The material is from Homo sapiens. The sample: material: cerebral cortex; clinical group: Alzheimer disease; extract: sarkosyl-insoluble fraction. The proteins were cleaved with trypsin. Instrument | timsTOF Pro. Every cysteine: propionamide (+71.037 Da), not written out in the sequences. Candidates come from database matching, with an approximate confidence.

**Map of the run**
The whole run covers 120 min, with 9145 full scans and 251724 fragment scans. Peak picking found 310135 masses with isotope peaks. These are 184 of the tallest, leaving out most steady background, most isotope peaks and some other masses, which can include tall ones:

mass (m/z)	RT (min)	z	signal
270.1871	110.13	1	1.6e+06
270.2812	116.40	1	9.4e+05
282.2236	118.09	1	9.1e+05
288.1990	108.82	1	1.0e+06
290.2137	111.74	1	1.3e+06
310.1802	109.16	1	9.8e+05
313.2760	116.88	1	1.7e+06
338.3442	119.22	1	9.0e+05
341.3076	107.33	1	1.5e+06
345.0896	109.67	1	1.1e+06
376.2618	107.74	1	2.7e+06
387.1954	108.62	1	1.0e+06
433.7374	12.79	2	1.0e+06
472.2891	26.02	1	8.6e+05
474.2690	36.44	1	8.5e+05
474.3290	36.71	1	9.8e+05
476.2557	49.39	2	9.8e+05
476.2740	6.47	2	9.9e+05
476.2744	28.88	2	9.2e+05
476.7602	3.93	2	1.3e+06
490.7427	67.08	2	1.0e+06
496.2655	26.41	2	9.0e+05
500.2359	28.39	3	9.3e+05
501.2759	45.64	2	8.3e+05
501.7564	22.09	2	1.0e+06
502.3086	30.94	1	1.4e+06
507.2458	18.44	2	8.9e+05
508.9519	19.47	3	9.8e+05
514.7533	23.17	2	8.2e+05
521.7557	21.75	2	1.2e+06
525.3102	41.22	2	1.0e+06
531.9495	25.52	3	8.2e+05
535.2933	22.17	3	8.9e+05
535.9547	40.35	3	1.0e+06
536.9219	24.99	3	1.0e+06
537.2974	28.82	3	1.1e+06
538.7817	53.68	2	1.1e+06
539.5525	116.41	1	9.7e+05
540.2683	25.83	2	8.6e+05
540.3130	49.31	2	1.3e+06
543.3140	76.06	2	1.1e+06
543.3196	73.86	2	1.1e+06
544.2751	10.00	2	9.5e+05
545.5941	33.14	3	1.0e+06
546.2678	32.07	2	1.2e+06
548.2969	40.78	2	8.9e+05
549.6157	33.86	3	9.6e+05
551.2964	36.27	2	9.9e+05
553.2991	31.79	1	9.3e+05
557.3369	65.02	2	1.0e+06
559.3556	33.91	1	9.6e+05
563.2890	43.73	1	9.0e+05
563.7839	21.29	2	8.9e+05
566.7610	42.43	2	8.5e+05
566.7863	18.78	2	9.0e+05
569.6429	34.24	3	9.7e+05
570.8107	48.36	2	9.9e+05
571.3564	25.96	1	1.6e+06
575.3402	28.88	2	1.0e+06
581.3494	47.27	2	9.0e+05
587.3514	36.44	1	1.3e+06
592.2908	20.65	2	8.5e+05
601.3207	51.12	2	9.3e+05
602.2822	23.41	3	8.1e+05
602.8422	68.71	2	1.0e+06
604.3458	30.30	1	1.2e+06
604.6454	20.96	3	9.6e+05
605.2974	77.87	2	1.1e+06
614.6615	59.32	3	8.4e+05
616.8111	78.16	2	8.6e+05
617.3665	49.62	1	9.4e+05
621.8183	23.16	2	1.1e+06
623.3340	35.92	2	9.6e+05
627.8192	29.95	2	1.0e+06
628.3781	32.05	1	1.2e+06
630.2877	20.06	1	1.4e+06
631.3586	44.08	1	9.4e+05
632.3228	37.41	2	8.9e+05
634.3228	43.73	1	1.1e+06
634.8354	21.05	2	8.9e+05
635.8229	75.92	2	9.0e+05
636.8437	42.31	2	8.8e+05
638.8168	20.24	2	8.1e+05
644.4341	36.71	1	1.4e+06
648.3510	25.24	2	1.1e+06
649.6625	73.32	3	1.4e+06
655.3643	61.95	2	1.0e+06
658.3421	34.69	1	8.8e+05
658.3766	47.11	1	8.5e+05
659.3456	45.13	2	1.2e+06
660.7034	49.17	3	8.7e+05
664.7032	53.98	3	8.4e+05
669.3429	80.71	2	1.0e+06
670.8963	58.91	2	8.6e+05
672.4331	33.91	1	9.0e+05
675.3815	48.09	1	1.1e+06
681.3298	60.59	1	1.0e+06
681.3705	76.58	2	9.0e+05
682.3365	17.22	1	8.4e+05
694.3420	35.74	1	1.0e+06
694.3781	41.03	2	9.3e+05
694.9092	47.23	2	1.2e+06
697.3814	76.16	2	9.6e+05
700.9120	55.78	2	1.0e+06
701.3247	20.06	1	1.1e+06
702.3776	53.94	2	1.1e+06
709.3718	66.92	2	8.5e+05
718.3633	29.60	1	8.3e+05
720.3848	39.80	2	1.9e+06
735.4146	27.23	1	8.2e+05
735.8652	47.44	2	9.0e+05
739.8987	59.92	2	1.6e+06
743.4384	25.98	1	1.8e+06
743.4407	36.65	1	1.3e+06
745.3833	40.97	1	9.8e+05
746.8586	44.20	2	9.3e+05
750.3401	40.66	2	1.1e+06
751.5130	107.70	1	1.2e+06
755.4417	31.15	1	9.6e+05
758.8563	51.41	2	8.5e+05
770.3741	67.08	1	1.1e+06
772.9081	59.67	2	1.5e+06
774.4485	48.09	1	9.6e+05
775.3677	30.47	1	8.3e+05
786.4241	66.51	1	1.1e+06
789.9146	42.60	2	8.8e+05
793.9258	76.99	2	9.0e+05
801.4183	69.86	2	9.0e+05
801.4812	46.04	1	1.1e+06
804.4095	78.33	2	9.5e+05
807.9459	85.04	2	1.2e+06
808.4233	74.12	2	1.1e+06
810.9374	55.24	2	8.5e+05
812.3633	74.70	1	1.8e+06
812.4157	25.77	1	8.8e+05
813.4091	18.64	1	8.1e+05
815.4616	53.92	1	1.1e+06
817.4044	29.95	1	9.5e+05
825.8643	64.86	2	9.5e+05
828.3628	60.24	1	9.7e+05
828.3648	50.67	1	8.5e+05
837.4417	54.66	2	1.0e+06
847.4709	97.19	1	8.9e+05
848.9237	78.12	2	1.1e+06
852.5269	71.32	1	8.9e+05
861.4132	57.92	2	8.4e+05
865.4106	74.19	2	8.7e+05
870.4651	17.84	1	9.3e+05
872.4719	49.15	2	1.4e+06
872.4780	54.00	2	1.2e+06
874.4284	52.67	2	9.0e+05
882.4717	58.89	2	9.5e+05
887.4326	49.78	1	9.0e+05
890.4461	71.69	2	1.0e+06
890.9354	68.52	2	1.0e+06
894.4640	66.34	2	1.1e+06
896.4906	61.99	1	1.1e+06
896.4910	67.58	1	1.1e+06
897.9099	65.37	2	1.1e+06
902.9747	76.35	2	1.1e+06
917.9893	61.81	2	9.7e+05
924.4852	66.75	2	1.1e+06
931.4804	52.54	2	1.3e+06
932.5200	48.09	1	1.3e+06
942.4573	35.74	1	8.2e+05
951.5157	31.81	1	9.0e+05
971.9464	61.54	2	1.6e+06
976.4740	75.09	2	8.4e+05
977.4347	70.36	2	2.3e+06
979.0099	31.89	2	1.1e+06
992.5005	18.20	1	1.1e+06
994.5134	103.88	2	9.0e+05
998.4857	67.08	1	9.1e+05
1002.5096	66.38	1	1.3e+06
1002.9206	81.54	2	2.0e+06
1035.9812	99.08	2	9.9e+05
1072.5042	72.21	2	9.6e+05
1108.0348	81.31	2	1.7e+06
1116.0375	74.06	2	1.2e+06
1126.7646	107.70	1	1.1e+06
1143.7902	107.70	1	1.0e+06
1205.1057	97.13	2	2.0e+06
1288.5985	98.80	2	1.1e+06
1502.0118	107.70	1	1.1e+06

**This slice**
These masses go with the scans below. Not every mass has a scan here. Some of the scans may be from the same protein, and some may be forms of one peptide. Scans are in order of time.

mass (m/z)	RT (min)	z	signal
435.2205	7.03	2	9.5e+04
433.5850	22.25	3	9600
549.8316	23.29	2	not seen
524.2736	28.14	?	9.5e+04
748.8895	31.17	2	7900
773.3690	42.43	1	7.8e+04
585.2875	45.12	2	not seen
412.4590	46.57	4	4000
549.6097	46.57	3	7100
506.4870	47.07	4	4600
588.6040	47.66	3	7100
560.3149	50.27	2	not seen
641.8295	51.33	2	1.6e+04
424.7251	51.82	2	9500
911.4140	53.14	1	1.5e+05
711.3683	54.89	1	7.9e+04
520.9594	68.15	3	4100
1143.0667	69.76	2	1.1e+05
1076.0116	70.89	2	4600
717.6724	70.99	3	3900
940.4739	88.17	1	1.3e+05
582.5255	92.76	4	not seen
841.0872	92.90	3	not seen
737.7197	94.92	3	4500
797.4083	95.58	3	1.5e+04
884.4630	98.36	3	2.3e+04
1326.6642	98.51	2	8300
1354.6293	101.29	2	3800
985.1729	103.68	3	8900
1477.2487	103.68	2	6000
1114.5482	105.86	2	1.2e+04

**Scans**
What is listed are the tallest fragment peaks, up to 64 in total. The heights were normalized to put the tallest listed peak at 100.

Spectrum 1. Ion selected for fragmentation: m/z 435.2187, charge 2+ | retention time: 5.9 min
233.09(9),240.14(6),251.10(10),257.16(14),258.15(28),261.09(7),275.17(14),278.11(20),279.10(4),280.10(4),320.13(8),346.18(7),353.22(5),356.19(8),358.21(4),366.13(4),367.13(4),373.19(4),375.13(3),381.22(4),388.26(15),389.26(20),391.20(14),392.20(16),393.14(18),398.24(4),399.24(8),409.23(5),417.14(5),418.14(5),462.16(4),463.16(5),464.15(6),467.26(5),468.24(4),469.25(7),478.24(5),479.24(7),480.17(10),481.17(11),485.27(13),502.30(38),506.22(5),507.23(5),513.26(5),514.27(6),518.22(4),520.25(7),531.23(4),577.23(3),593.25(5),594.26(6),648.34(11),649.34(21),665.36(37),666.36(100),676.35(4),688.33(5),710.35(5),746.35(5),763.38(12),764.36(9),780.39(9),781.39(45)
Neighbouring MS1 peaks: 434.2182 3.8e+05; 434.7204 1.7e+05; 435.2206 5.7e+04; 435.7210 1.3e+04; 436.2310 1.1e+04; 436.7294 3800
Candidate: no confident match

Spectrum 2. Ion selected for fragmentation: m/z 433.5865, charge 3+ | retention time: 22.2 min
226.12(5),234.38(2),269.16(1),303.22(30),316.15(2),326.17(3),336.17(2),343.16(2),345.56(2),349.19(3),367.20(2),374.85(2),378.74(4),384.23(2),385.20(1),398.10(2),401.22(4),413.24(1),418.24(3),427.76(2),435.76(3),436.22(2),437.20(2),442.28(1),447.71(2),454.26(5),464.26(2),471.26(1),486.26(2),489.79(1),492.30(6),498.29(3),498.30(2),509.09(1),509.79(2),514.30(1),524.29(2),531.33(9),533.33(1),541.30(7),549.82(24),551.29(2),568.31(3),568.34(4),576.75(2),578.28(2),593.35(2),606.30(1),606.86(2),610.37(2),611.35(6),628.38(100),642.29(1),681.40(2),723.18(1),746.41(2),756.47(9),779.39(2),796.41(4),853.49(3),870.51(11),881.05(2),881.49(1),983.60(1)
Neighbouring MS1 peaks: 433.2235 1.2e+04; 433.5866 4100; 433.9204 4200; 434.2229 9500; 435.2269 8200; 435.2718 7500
Candidate: SIDLNKPIDKR
Conf.: 0.99
Protein: Dystrophia myotonica WD repeat-containing protein (DMWD, Q09019)
Ion assignments: 303.22 [y2]; 418.24 [y3]; 531.33 [y4]; 628.38 [y5]; 756.47 [y6]; 378.74 [y6++]; 870.51 [y7]; 435.76 [y7++]; 983.60 [y8]; 492.30 [y8++]; 549.82 [y9++]; 316.15 [b3]; 401.22 [y3-NH3]; 514.30 [y4-NH3]; 610.37 [y5-H2O]; 611.35 [y5-NH3]; 853.49 [y7-NH3]; 541.30 [y9-NH3++]; 326.17 [int(PID)]; 343.16 [int(DLN)]; 454.26 [int(KPID)]

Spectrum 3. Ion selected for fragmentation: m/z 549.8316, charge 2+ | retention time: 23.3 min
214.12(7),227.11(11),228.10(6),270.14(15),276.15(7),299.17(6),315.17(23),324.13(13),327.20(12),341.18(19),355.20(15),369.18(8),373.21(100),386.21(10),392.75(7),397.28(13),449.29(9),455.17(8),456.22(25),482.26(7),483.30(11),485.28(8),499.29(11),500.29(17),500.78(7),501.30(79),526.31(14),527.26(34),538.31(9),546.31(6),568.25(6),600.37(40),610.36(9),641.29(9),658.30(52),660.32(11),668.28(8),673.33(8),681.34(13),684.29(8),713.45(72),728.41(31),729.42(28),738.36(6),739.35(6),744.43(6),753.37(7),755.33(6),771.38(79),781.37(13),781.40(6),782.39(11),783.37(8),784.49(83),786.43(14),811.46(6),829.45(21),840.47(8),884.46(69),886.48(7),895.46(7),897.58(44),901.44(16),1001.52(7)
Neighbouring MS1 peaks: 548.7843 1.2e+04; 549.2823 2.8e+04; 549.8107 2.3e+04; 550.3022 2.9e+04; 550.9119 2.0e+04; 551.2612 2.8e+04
Candidate: SNLALVKPEK
Conf.: 0.99
Protein: Programmed cell death protein 5 (PDCD5, O14737)
Ion assignments: 276.15 [y2]; 373.21 [y3]; 501.30 [y4]; 600.37 [y5]; 713.45 [y6]; 784.49 [y7]; 392.75 [y7++]; 897.58 [y8]; 449.29 [y8++]; 315.17 [b3]; 386.21 [b4]; 499.29 [b5]; 355.20 [y3-H2O]; 483.30 [y4-H2O]; 369.18 [b4-NH3]; 482.26 [b5-NH3]; 397.28 [int(LALV)]

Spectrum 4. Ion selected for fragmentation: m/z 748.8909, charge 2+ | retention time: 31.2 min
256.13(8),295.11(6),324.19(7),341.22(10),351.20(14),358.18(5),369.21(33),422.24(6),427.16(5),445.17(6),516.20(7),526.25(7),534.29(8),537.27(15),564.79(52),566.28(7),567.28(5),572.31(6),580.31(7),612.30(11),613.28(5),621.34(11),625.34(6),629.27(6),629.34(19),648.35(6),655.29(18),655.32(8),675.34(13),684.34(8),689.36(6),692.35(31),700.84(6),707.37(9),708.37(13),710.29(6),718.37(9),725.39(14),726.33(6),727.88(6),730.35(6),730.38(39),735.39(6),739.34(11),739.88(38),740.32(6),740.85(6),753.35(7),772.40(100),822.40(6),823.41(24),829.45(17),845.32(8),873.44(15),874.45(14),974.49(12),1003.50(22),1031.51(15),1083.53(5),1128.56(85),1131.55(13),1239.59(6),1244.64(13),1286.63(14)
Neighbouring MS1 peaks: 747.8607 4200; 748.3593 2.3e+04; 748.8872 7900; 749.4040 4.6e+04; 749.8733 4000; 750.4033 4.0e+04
Candidate: LPGTPGTTPPAASSSR
Conf.: 0.99
Protein: Dystrophia myotonica WD repeat-containing protein (DMWD, Q09019)
Ion assignments: 675.34 [y7]; 772.40 [y8]; 873.44 [y9]; 974.49 [y10]; 1031.51 [y11]; 1128.56 [y12]; 564.79 [y12++]; 1286.63 [y14]; 692.35 [y15++]; 369.21 [b4]; 725.39 [b8]; 351.20 [b4-H2O]; 707.37 [b8-H2O]; 341.22 [a4]; 739.88 [parent-H2O++]; 256.13 [int(PGT)]

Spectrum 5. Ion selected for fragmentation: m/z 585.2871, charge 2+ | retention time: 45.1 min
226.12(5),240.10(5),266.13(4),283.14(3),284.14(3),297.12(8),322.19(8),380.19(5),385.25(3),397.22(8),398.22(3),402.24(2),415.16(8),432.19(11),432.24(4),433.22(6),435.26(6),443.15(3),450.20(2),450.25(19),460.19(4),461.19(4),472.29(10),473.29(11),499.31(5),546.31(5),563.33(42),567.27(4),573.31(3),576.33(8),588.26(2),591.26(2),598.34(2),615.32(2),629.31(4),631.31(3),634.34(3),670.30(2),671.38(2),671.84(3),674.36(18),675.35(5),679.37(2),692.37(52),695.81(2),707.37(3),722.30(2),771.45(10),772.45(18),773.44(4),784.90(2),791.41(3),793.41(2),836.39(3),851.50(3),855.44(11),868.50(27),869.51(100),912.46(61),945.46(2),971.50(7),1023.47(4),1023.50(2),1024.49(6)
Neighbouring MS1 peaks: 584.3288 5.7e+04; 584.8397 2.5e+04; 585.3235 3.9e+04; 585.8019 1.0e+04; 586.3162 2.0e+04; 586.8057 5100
Candidate: EQGYELQFR
Conf.: 0.99
Protein: Glycogen debranching enzyme (AGL, P35573)
Ion assignments: 322.19 [y2]; 450.25 [y3]; 563.33 [y4]; 692.37 [y5]; 855.44 [y6]; 912.46 [y7]; 433.22 [y3-NH3]; 546.31 [y4-NH3]; 674.36 [y5-H2O]; 675.35 [y5-NH3]; 240.10 [b2-H2O]; 297.12 [b3-H2O]; 460.19 [b4-H2O]

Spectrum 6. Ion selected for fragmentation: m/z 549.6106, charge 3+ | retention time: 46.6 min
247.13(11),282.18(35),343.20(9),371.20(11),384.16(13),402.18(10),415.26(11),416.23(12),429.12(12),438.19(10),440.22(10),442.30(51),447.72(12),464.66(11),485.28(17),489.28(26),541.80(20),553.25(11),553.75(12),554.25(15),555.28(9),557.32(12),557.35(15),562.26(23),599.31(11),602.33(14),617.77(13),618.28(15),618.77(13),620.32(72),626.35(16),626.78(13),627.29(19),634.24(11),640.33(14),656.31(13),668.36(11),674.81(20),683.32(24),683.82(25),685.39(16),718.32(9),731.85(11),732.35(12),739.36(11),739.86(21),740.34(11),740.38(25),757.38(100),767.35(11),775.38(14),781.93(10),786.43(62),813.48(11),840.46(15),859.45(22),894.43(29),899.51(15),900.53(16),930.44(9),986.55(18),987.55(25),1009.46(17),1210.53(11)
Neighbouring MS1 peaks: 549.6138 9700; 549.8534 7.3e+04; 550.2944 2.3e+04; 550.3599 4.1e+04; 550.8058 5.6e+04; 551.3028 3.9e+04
Candidate: PALIENDHHMNSIR
Conf.: 0.99
Protein: Glycogen debranching enzyme (AGL, P35573)
Ion assignments: 489.28 [y4]; 620.32 [y5]; 757.38 [y6]; 894.43 [y7]; 447.72 [y7++]; 1009.46 [y8]; 562.26 [y9++]; 626.78 [y10++]; 683.32 [y11++]; 739.86 [y12++]; 775.38 [y13++]; 282.18 [b3]; 739.36 [y6-H2O]; 740.34 [y6-NH3]; 553.25 [y9-H2O++]; 553.75 [y9-NH3++]; 617.77 [y10-H2O++]; 618.28 [y10-NH3++]; 674.81 [y11-NH3++]; 554.25 [y9-NH3++ isotope]; 683.82 [y11++ isotope]

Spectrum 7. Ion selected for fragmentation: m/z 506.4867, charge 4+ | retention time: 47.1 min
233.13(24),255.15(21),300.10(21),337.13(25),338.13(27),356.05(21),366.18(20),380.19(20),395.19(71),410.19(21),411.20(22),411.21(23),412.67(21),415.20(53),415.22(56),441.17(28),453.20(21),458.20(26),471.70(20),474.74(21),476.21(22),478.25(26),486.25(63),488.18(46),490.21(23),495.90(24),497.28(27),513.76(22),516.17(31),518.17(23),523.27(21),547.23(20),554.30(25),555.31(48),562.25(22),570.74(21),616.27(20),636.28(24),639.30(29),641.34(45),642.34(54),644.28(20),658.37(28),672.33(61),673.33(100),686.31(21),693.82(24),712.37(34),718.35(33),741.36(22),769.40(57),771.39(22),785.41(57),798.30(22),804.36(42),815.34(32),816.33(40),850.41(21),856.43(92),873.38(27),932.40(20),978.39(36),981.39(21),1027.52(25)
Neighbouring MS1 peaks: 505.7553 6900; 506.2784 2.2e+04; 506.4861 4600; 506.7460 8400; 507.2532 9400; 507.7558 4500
Candidate: YGNKPEDCPYLWAHMK
Conf.: 0.99
Protein: Glycogen debranching enzyme (AGL, P35573)
Ion assignments: 415.22 [y3]; 486.25 [y4]; 672.33 [y5]; 785.41 [y6]; 474.74 [y7++]; 523.27 [y8++]; 804.36 [b7]; 978.39 [b8]; 873.38 [b14++]

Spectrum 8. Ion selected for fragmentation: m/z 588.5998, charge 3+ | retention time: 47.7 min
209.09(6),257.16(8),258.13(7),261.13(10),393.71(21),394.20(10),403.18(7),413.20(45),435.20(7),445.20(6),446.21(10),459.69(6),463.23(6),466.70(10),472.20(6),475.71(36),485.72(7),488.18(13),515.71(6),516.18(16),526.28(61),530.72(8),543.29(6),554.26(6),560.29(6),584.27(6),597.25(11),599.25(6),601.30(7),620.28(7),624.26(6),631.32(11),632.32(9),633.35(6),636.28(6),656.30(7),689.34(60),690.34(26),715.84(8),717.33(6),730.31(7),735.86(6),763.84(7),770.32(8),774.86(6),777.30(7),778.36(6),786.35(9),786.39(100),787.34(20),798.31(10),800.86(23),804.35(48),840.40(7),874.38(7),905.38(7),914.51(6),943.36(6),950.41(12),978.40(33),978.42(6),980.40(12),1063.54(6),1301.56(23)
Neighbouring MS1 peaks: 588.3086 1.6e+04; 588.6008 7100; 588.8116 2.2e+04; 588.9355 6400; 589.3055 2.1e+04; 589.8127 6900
Relative to scan 7, this peptide measures about 259.14 Da lighter. Recurring here: that scan's b7 and b8. Shifted by that mass: scan 7's y5 to 413.20 (y3 here), y6 to 526.28 (y4 here).
Candidate: YGNKPEDCPYLWAH
Conf.: 0.99
Protein: Glycogen debranching enzyme (AGL, P35573)
Ion assignments: 413.20 [y3]; 526.28 [y4]; 689.34 [y5]; 786.39 [y6]; 1301.56 [y10]; 800.86 [y13++]; 463.23 [b4]; 804.35 [b7]; 978.40 [b8]; 763.84 [y12-NH3++]; 786.35 [b7-H2O]; 950.41 [a8]; 631.32 [int(PYLWA)]

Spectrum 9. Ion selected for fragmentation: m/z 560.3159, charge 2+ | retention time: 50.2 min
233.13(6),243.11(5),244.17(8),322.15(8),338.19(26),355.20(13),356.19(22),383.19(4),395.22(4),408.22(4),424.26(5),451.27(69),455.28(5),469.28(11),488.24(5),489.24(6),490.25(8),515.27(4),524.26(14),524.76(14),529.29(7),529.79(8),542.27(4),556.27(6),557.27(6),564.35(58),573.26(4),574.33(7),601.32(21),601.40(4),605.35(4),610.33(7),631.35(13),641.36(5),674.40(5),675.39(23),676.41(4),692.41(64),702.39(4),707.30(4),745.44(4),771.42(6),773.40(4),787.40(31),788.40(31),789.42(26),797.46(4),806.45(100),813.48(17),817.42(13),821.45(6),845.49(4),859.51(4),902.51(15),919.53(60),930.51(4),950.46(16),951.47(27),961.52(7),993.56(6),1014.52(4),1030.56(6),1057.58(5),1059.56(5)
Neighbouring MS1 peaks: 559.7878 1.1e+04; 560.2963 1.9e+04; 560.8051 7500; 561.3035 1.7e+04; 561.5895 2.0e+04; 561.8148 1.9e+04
Candidate: AELNQILYR
Conf.: 0.99
Protein: Glycogen debranching enzyme (AGL, P35573)
Ion assignments: 338.19 [y2]; 451.27 [y3]; 564.35 [y4]; 692.41 [y5]; 806.45 [y6]; 919.53 [y7]; 556.27 [b5]; 675.39 [y5-NH3]; 789.42 [y6-NH3]; 395.22 [y6-NH3++]; 902.51 [y7-NH3]; 1030.56 [y8-H2O]; 356.19 [int(LNQ)]; 469.28 [int(LNQI)]

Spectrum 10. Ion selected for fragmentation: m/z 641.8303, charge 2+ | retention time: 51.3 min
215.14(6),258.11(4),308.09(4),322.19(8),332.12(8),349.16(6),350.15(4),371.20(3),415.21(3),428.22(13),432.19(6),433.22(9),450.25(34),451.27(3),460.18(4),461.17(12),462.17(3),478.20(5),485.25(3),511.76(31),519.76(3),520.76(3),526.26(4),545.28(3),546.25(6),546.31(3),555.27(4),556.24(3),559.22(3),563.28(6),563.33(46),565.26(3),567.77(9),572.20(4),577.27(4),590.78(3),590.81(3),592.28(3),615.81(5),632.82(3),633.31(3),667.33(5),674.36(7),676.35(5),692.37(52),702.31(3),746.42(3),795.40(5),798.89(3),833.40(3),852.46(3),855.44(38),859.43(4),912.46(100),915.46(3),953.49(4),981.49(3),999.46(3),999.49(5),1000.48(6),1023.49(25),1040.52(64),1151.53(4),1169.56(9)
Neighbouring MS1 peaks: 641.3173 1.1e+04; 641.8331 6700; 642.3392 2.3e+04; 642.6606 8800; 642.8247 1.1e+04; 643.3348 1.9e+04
Relative to scan 5, this peptide measures about 113.09 Da heavier. The peaks in common include that scan's y2, y3, y4, y5, y6 and y7.
Candidate: LEQGYELQFR
Conf.: 0.99
Protein: Glycogen debranching enzyme (AGL, P35573)
Ion assignments: 322.19 [y2]; 450.25 [y3]; 563.33 [y4]; 692.37 [y5]; 855.44 [y6]; 912.46 [y7]; 1040.52 [y8]; 520.76 [y8++]; 1169.56 [y9]; 428.22 [b4]; 833.40 [b7]; 433.22 [y3-NH3]; 546.31 [y4-NH3]; 674.36 [y5-H2O]; 1023.49 [y8-NH3]; 511.76 [y8-H2O++]; 702.31 [b6-H2O]; 215.14 [a2]; 632.82 [parent-H2O++]; 633.31 [parent-NH3++]; 258.11 [int(EQ)]; 478.20 [int(EQGY)]

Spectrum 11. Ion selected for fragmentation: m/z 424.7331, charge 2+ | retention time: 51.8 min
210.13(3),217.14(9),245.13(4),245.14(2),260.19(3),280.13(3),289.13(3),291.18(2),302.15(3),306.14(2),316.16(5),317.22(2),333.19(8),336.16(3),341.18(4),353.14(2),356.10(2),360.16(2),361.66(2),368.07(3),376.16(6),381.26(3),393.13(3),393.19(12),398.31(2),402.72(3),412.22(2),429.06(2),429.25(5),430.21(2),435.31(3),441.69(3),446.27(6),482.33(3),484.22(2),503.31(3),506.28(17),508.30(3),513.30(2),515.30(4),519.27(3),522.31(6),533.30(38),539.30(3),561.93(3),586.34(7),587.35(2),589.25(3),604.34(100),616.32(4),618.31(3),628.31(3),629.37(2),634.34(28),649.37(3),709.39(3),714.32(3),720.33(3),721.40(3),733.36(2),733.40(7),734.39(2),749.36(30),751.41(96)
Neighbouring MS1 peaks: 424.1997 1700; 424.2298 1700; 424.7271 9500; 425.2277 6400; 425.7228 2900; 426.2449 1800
Candidate: PFASLASR
Conf.: 0.99
Protein: Glycogen debranching enzyme (AGL, P35573)
Ion assignments: 333.19 [y3]; 446.27 [y4]; 533.30 [y5]; 604.34 [y6]; 751.41 [y7]; 245.13 [b2]; 316.16 [b3]; 429.25 [y4-NH3]; 515.30 [y5-H2O]; 586.34 [y6-H2O]; 733.40 [y7-H2O]; 734.39 [y7-NH3]; 306.14 [int(FAS)]

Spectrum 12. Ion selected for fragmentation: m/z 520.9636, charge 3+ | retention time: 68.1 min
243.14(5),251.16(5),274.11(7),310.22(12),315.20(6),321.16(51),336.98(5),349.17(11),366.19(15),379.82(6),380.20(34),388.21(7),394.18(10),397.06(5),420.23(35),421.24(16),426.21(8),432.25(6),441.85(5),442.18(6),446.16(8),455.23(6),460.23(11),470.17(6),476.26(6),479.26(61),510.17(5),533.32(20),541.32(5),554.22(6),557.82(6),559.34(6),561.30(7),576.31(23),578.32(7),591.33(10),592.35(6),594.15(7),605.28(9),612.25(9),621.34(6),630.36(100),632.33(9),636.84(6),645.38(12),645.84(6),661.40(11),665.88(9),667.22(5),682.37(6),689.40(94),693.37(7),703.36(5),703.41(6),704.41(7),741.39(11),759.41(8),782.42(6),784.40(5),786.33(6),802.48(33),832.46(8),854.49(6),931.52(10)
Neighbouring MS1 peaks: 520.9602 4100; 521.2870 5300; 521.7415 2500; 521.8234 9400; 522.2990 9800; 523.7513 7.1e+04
Candidate: IHEVPLLEPLVCK
Conf.: 0.99
Protein: Dystrophia myotonica WD repeat-containing protein (DMWD, Q09019)
Ion assignments: 321.16 [y2]; 420.23 [y3]; 533.32 [y4]; 630.36 [y5]; 759.41 [y6]; 380.20 [b3]; 479.26 [b4]; 576.31 [b5]; 689.40 [b6]; 802.48 [b7]; 931.52 [b8]; 741.39 [y6-H2O]; 854.49 [y7-H2O]; 661.40 [a6]

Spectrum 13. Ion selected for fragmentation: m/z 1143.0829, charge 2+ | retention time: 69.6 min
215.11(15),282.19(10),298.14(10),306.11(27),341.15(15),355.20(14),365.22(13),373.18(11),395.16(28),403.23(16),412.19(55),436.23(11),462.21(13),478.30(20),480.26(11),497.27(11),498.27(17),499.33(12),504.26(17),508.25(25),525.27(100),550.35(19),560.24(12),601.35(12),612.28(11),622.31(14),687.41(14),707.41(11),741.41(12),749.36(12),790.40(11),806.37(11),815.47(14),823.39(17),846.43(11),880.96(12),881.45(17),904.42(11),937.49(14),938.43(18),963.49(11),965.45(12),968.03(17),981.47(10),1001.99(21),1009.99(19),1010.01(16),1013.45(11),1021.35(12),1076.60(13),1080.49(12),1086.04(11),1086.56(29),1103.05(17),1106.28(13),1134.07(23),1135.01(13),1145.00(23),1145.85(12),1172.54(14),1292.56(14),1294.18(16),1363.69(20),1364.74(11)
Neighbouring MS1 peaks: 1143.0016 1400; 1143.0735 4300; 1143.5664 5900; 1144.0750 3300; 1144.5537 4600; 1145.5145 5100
Candidate: NPEALPSNTGEVNFQSGIIAAR
Conf.: 0.90
Protein: Glycogen debranching enzyme (AGL, P35573)
Ion assignments: 687.41 [y7]; 815.47 [y8]; 1076.60 [y10]; 880.96 [y17++]; 937.49 [y18++]; 1086.04 [y21++]; 341.15 [b3]; 412.19 [b4]; 525.27 [b5]; 622.31 [b6]; 823.39 [b8]; 981.47 [b10]; 395.16 [b4-NH3]; 508.25 [b5-NH3]; 806.37 [b8-NH3]; 497.27 [a5]; 1134.07 [parent-H2O++]; 298.14 [int(PEA)]

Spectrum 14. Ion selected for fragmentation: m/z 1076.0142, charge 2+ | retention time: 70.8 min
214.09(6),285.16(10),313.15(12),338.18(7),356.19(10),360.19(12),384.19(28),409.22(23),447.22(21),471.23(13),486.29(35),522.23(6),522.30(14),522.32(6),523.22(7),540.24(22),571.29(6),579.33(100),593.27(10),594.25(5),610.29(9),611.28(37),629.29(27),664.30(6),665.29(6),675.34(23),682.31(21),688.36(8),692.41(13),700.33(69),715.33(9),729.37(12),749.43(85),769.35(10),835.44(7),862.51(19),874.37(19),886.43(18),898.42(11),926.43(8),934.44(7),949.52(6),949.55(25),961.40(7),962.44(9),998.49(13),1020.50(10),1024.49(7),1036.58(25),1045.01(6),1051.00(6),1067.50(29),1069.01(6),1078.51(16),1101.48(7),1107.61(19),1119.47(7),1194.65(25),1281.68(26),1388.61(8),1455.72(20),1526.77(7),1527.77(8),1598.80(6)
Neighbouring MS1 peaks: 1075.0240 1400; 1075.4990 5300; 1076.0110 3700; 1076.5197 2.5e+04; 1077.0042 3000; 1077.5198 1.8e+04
Candidate: NLQQSGSFQYYFLQGNEK
Conf.: 0.90
Protein: Glycogen debranching enzyme (AGL, P35573)
Ion assignments: 447.22 [y4]; 688.36 [y6]; 835.44 [y7]; 998.49 [y8]; 898.42 [y15++]; 962.44 [y16++]; 356.19 [b3]; 571.29 [b5]; 715.33 [b7]; 338.18 [b3-H2O]; 610.29 [b6-H2O]; 611.28 [b6-NH3]; 1067.50 [parent-NH3++]

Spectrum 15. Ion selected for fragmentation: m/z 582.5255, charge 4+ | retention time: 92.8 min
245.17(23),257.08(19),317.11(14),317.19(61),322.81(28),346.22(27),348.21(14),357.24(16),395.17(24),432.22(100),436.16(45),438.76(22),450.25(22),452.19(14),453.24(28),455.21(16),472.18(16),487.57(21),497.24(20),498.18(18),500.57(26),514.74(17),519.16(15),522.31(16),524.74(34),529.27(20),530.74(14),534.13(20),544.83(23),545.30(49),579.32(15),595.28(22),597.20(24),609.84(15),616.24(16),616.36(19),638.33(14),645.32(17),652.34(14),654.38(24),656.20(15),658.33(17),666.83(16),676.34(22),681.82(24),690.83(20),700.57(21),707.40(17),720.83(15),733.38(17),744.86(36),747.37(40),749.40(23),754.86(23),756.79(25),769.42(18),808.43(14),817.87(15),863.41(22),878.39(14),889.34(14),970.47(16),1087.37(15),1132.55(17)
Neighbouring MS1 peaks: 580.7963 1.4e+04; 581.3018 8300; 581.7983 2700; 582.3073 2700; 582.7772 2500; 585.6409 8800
Candidate: LDNCHSTPLHVAEYMLDAAR
Conf.: 0.90
Protein: Glycogen debranching enzyme (AGL, P35573)
Ion assignments: 317.19 [y3]; 432.22 [y4]; 545.30 [y5]; 676.34 [y6]; 595.28 [b10++]; 744.86 [b13++]; 658.33 [y6-H2O]; 817.87 [b14-NH3++]; 348.21 [int(PLH)]

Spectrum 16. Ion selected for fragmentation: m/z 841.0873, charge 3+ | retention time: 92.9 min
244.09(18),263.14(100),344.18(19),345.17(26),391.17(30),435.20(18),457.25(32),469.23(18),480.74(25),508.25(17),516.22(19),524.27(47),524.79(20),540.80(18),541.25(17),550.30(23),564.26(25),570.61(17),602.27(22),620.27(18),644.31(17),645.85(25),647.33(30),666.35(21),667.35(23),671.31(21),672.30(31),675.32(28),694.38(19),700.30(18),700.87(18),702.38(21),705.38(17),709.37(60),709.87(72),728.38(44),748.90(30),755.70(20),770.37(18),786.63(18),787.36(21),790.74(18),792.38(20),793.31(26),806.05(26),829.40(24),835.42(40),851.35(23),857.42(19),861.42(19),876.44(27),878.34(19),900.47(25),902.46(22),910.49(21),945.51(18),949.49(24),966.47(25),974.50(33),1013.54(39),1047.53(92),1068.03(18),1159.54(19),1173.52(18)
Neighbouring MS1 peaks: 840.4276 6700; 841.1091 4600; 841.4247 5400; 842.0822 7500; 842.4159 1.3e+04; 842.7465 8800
Candidate: EKEQCCVSLAAGLPHFSSGIFR
Conf.: 0.60
Other possibilities: another sequence or form 0.40
Protein: Glycogen debranching enzyme (AGL, P35573), if the peptide is right
Ion assignments: 666.35 [y6]; 1047.53 [y9]; 524.27 [y9++]; 1068.03 [y19++]; 728.38 [y14-NH3++]; 516.22 [b8-H2O++]; 672.30 [b12-H2O++]; 835.42 [parent-NH3+++]

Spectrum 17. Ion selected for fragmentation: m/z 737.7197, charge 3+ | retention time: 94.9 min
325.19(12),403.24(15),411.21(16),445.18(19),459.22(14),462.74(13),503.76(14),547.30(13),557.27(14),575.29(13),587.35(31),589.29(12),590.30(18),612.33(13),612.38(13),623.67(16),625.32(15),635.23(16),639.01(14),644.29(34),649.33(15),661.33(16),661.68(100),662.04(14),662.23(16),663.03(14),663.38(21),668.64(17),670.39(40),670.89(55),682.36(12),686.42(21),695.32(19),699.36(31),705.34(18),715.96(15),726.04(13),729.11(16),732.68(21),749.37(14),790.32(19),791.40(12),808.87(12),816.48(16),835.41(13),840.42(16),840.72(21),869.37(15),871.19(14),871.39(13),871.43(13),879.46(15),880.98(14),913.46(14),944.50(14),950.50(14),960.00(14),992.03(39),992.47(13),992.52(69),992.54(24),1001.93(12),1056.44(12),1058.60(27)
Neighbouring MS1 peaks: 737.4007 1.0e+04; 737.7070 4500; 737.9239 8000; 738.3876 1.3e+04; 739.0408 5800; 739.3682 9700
Candidate: EVPQMCIPGKIEEVVLEAR
Conf.: 0.90
Protein: Glycogen debranching enzyme (AGL, P35573)
Ion assignments: 587.35 [y5]; 686.42 [y6]; 944.50 [y8]; 670.39 [y12++]; 879.46 [y15++]; 992.03 [y17++]; 661.68 [y17+++]; 625.32 [b11-H2O++]; 670.89 [y12++ isotope]

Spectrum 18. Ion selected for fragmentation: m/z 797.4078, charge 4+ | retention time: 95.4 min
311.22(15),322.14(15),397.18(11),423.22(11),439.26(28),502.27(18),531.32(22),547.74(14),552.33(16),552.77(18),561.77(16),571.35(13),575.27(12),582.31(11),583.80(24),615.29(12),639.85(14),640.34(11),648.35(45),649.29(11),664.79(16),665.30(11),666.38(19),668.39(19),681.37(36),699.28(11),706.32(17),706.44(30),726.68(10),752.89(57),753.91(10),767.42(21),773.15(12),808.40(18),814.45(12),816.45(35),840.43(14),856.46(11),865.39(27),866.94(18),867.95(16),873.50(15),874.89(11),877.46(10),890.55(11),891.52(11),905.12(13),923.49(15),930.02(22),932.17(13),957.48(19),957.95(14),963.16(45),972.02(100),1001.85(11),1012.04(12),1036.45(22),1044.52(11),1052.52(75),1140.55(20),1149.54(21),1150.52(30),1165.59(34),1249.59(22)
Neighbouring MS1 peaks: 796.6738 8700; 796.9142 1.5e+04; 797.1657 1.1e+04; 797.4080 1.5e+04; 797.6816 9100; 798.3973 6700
Candidate: WIQEHPECAYNLVNSPHLKPAWVLDR
Conf.: 0.90
Protein: Glycogen debranching enzyme (AGL, P35573)
Ion assignments: 856.46 [y7]; 666.38 [y11++]; 816.45 [y14++]; 930.02 [y16++]; 877.46 [y22+++]; 963.16 [y24+++]; 547.74 [b8++]; 664.79 [b10++]

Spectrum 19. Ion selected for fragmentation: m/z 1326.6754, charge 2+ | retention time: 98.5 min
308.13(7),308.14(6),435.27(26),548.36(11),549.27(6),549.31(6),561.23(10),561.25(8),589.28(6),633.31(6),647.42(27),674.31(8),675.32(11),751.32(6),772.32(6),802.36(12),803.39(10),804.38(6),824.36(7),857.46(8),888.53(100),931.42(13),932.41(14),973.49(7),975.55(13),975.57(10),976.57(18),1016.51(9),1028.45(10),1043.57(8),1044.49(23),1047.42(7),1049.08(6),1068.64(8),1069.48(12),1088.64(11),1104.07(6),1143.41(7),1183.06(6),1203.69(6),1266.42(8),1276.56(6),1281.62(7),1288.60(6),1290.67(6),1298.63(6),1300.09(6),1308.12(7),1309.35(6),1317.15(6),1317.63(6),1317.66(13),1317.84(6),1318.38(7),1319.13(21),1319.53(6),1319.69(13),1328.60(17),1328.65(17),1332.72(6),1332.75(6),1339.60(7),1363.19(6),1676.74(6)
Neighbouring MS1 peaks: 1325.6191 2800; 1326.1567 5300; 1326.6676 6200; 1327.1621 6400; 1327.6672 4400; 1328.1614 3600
Candidate: GPNEYIQEIEFEN(deam)LSPGSVIIFR
Conf.: 0.70
Other possibilities: GPNEYIQEIEFENLSPGSVIIFR with an M+1 precursor 0.30
A deamidated peptide is hard to tell from a heavier isotope of the unmodified one.
Protein: Glycogen debranching enzyme (AGL, P35573)
Ion assignments (best match): 435.27 [y3]; 548.36 [y4]; 647.42 [y5]; 888.53 [y8]; 975.55 [y9]; 1088.64 [y10]; 1203.69 [y11]; 1332.72 [y12]; 561.23 [b5]; 674.31 [b6]; 802.36 [b7]; 931.42 [b8]; 1044.49 [b9]; 1016.51 [a9]; 1317.66 [parent-H2O++]; 932.41 [b8 isotope]

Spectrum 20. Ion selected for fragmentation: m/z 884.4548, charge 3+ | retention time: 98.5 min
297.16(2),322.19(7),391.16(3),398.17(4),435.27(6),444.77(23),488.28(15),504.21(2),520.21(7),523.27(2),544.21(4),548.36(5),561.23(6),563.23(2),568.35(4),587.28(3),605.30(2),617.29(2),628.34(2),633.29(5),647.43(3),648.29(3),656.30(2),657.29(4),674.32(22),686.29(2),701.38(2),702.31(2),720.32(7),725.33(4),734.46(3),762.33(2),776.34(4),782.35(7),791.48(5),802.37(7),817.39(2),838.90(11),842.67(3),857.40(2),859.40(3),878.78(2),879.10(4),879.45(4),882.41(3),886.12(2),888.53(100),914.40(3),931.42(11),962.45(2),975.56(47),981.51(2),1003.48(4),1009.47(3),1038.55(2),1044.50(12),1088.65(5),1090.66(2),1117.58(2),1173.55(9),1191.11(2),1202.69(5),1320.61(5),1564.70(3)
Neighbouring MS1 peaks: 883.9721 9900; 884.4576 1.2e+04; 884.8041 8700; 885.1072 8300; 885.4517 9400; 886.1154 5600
Candidate: GPNEYIQEIEFENLSPGSVIIFR
Conf.: 0.99
Protein: Glycogen debranching enzyme (AGL, P35573)
Ion assignments: 322.19 [y2]; 435.27 [y3]; 548.36 [y4]; 647.43 [y5]; 734.46 [y6]; 791.48 [y7]; 888.53 [y8]; 444.77 [y8++]; 975.56 [y9]; 488.28 [y9++]; 1088.65 [y10]; 1202.69 [y11]; 398.17 [b4]; 561.23 [b5]; 674.32 [b6]; 802.37 [b7]; 931.42 [b8]; 1044.50 [b9]; 1173.55 [b10]; 1320.61 [b11]; 544.21 [b5-NH3]; 656.30 [b6-H2O]; 657.29 [b6-NH3]; 914.40 [b8-NH3]; 878.78 [parent-NH3+++]; 391.16 [int(FEN)]; 504.21 [int(PNEY)]; 520.21 [int(EFEN)]; 617.29 [int(PNEYI)]

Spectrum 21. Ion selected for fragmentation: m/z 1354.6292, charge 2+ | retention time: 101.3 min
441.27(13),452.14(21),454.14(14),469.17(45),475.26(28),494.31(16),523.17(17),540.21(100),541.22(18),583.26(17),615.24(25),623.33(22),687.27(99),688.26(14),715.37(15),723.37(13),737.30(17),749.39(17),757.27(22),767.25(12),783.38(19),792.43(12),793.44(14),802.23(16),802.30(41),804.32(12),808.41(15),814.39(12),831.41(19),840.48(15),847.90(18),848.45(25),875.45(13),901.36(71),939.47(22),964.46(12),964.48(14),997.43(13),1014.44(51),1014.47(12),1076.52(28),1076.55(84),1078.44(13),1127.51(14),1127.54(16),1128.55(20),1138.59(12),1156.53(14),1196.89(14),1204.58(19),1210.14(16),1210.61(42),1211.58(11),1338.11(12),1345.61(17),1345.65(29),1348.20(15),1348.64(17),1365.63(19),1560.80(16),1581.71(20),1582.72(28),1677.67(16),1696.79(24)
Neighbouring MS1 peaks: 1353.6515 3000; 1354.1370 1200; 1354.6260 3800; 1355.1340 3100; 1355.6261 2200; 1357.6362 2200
Candidate: (pyro)-QNQDAFDVIITDSSDPMGPAESLFK
Conf.: 0.90
Protein: Spermidine synthase (SRM, P19623)
Ion assignments: 623.33 [y5]; 848.45 [y8]; 1076.55 [y10]; 1365.63 [y13]; 1581.71 [y15]; 847.90 [y16++]; 469.17 [b4]; 540.21 [b5]; 687.27 [b6]; 802.30 [b7]; 901.36 [b8]; 1014.44 [b9]; 1127.54 [b10]; 1076.52 [y20-NH3++]; 452.14 [b4-NH3]; 523.17 [b5-NH3]; 997.43 [b9-NH3]; 1211.58 [b11-NH3]; 1345.61 [parent-H2O++]; 441.27 [int(DVII)]; 1128.55 [b10 isotope]; 1582.72 [y15 isotope]

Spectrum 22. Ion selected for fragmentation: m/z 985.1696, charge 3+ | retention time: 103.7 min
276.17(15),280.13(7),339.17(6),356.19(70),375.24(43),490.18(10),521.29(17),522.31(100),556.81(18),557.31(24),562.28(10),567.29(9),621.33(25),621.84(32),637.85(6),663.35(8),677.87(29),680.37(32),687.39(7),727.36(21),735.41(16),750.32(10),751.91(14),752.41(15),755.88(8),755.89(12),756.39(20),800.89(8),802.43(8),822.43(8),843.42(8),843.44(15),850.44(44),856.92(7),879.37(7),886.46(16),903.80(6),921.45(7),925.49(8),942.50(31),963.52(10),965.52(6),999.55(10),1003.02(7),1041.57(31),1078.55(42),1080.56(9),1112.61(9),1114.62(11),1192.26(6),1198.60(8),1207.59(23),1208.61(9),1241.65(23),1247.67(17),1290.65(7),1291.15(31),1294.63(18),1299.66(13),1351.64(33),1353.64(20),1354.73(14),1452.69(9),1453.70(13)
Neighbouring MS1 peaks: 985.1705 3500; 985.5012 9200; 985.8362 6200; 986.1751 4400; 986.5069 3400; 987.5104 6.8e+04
Candidate: NLQPNLYVVAELFTGSEDLDNVFVTR
Conf.: 0.99
Protein: Glycogen debranching enzyme (AGL, P35573)
Ion assignments: 276.17 [y2]; 375.24 [y3]; 522.31 [y4]; 735.41 [y6]; 850.44 [y7]; 963.52 [y8]; 1078.55 [y9]; 1207.59 [y10]; 1294.63 [y11]; 1351.64 [y12]; 1452.69 [y13]; 856.92 [y15++]; 921.45 [y16++]; 1299.66 [y23++]; 356.19 [b3]; 567.29 [b5]; 680.37 [b6]; 843.44 [b7]; 942.50 [b8]; 1041.57 [b9]; 1112.61 [b10]; 1241.65 [b11]; 1354.73 [b12]; 1290.65 [y23-H2O++]; 1291.15 [y23-NH3++]; 339.17 [b3-NH3]; 663.35 [b6-NH3]; 925.49 [b8-NH3]; 1453.70 [y13 isotope]

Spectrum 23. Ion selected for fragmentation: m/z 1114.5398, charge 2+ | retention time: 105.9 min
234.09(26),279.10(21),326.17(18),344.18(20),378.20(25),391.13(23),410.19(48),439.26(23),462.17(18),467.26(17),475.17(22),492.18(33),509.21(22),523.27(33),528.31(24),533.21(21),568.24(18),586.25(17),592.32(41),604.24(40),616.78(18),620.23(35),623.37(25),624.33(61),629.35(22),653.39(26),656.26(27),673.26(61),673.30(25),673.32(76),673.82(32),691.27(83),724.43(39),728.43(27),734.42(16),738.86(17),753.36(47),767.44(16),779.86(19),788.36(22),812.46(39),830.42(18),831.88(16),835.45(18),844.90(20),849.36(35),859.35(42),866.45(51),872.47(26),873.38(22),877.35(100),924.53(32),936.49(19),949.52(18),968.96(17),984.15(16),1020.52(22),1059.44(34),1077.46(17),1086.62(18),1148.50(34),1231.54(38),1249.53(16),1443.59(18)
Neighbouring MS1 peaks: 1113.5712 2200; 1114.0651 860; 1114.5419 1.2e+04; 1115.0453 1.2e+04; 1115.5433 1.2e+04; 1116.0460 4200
Candidate: SCETQAWSIATILETLYDL
Conf.: 0.99
Protein: Glycogen debranching enzyme (AGL, P35573)
Ion assignments: 410.19 [y3]; 523.27 [y4]; 624.33 [y5]; 753.36 [y6]; 866.45 [y7]; 391.13 [b3]; 492.18 [b4]; 620.23 [b5]; 691.27 [b6]; 877.35 [b7]; 1077.46 [b9]; 1148.50 [b10]; 673.26 [b6-H2O]; 859.35 [b7-H2O]; 1059.44 [b9-H2O]; 1231.54 [b11-H2O]; 234.09 [a2]; 849.36 [a7]; 326.17 [int(LET-H2O)]; 344.18 [int(LET)]; 378.20 [int(TLY)]

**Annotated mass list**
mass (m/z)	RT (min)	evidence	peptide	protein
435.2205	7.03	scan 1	not assigned	-
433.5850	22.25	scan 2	SIDLNKPIDKR	DMWD
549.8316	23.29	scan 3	SNLALVKPEK	PDCD5
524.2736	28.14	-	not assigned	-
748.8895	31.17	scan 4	LPGTPGTTPPAASSSR	DMWD
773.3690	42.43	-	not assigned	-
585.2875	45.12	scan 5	EQGYELQFR	AGL
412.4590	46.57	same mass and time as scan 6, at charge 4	PALIENDHHMNSIR	AGL
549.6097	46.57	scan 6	PALIENDHHMNSIR	AGL
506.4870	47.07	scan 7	YGNKPEDCPYLWAHMK	AGL
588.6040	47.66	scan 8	YGNKPEDCPYLWAH	AGL
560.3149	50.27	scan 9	AELNQILYR	AGL
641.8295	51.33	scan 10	LEQGYELQFR	AGL
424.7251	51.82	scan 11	PFASLASR	AGL
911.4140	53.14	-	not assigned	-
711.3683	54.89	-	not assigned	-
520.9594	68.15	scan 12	IHEVPLLEPLVCK	DMWD
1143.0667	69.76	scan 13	NPEALPSNTGEVNFQSGIIAAR	AGL
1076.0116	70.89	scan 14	NLQQSGSFQYYFLQGNEK	AGL
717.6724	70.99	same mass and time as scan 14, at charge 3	NLQQSGSFQYYFLQGNEK	AGL
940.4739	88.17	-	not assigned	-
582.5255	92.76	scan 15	LDNCHSTPLHVAEYMLDAAR	AGL
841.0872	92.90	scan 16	EKEQCCVSLAAGLPHFSSGIFR (uncertain)	AGL, if the peptide is right
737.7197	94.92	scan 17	EVPQMCIPGKIEEVVLEAR	AGL
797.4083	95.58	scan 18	WIQEHPECAYNLVNSPHLKPAWVLDR	AGL
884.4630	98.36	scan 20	GPNEYIQEIEFENLSPGSVIIFR	AGL
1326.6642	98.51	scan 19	GPNEYIQEIEFEN(deam)LSPGSVIIFR (uncertain)	AGL
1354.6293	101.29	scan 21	(pyro)-QNQDAFDVIITDSSDPMGPAESLFK	SRM
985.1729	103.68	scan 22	NLQPNLYVVAELFTGSEDLDNVFVTR	AGL
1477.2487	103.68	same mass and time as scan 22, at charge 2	NLQPNLYVVAELFTGSEDLDNVFVTR	AGL
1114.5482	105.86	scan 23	SCETQAWSIATILETLYDL	AGL

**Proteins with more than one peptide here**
- Scans 2, 4 and 12: 3 peptides of Dystrophia myotonica WD repeat-containing protein (DMWD, Q09019). These scans cover residues 148-158, 462-477 and 587-599 of its 674 residues.
- Scans 5, 6, 7, 8, 9, 10, 11, 13, 14, 15, 17, 18, 19, 20, 22 and 23: 15 peptides of Glycogen debranching enzyme (AGL, P35573). These scans cover residues 25-34, 84-101, 227-252, 272-285, 495-510, 525-570, 681-702, 762-780, 827-849, 891-898, 902-910 and 1514-1532 of its 1532 residues. Scan 16 may belong here too.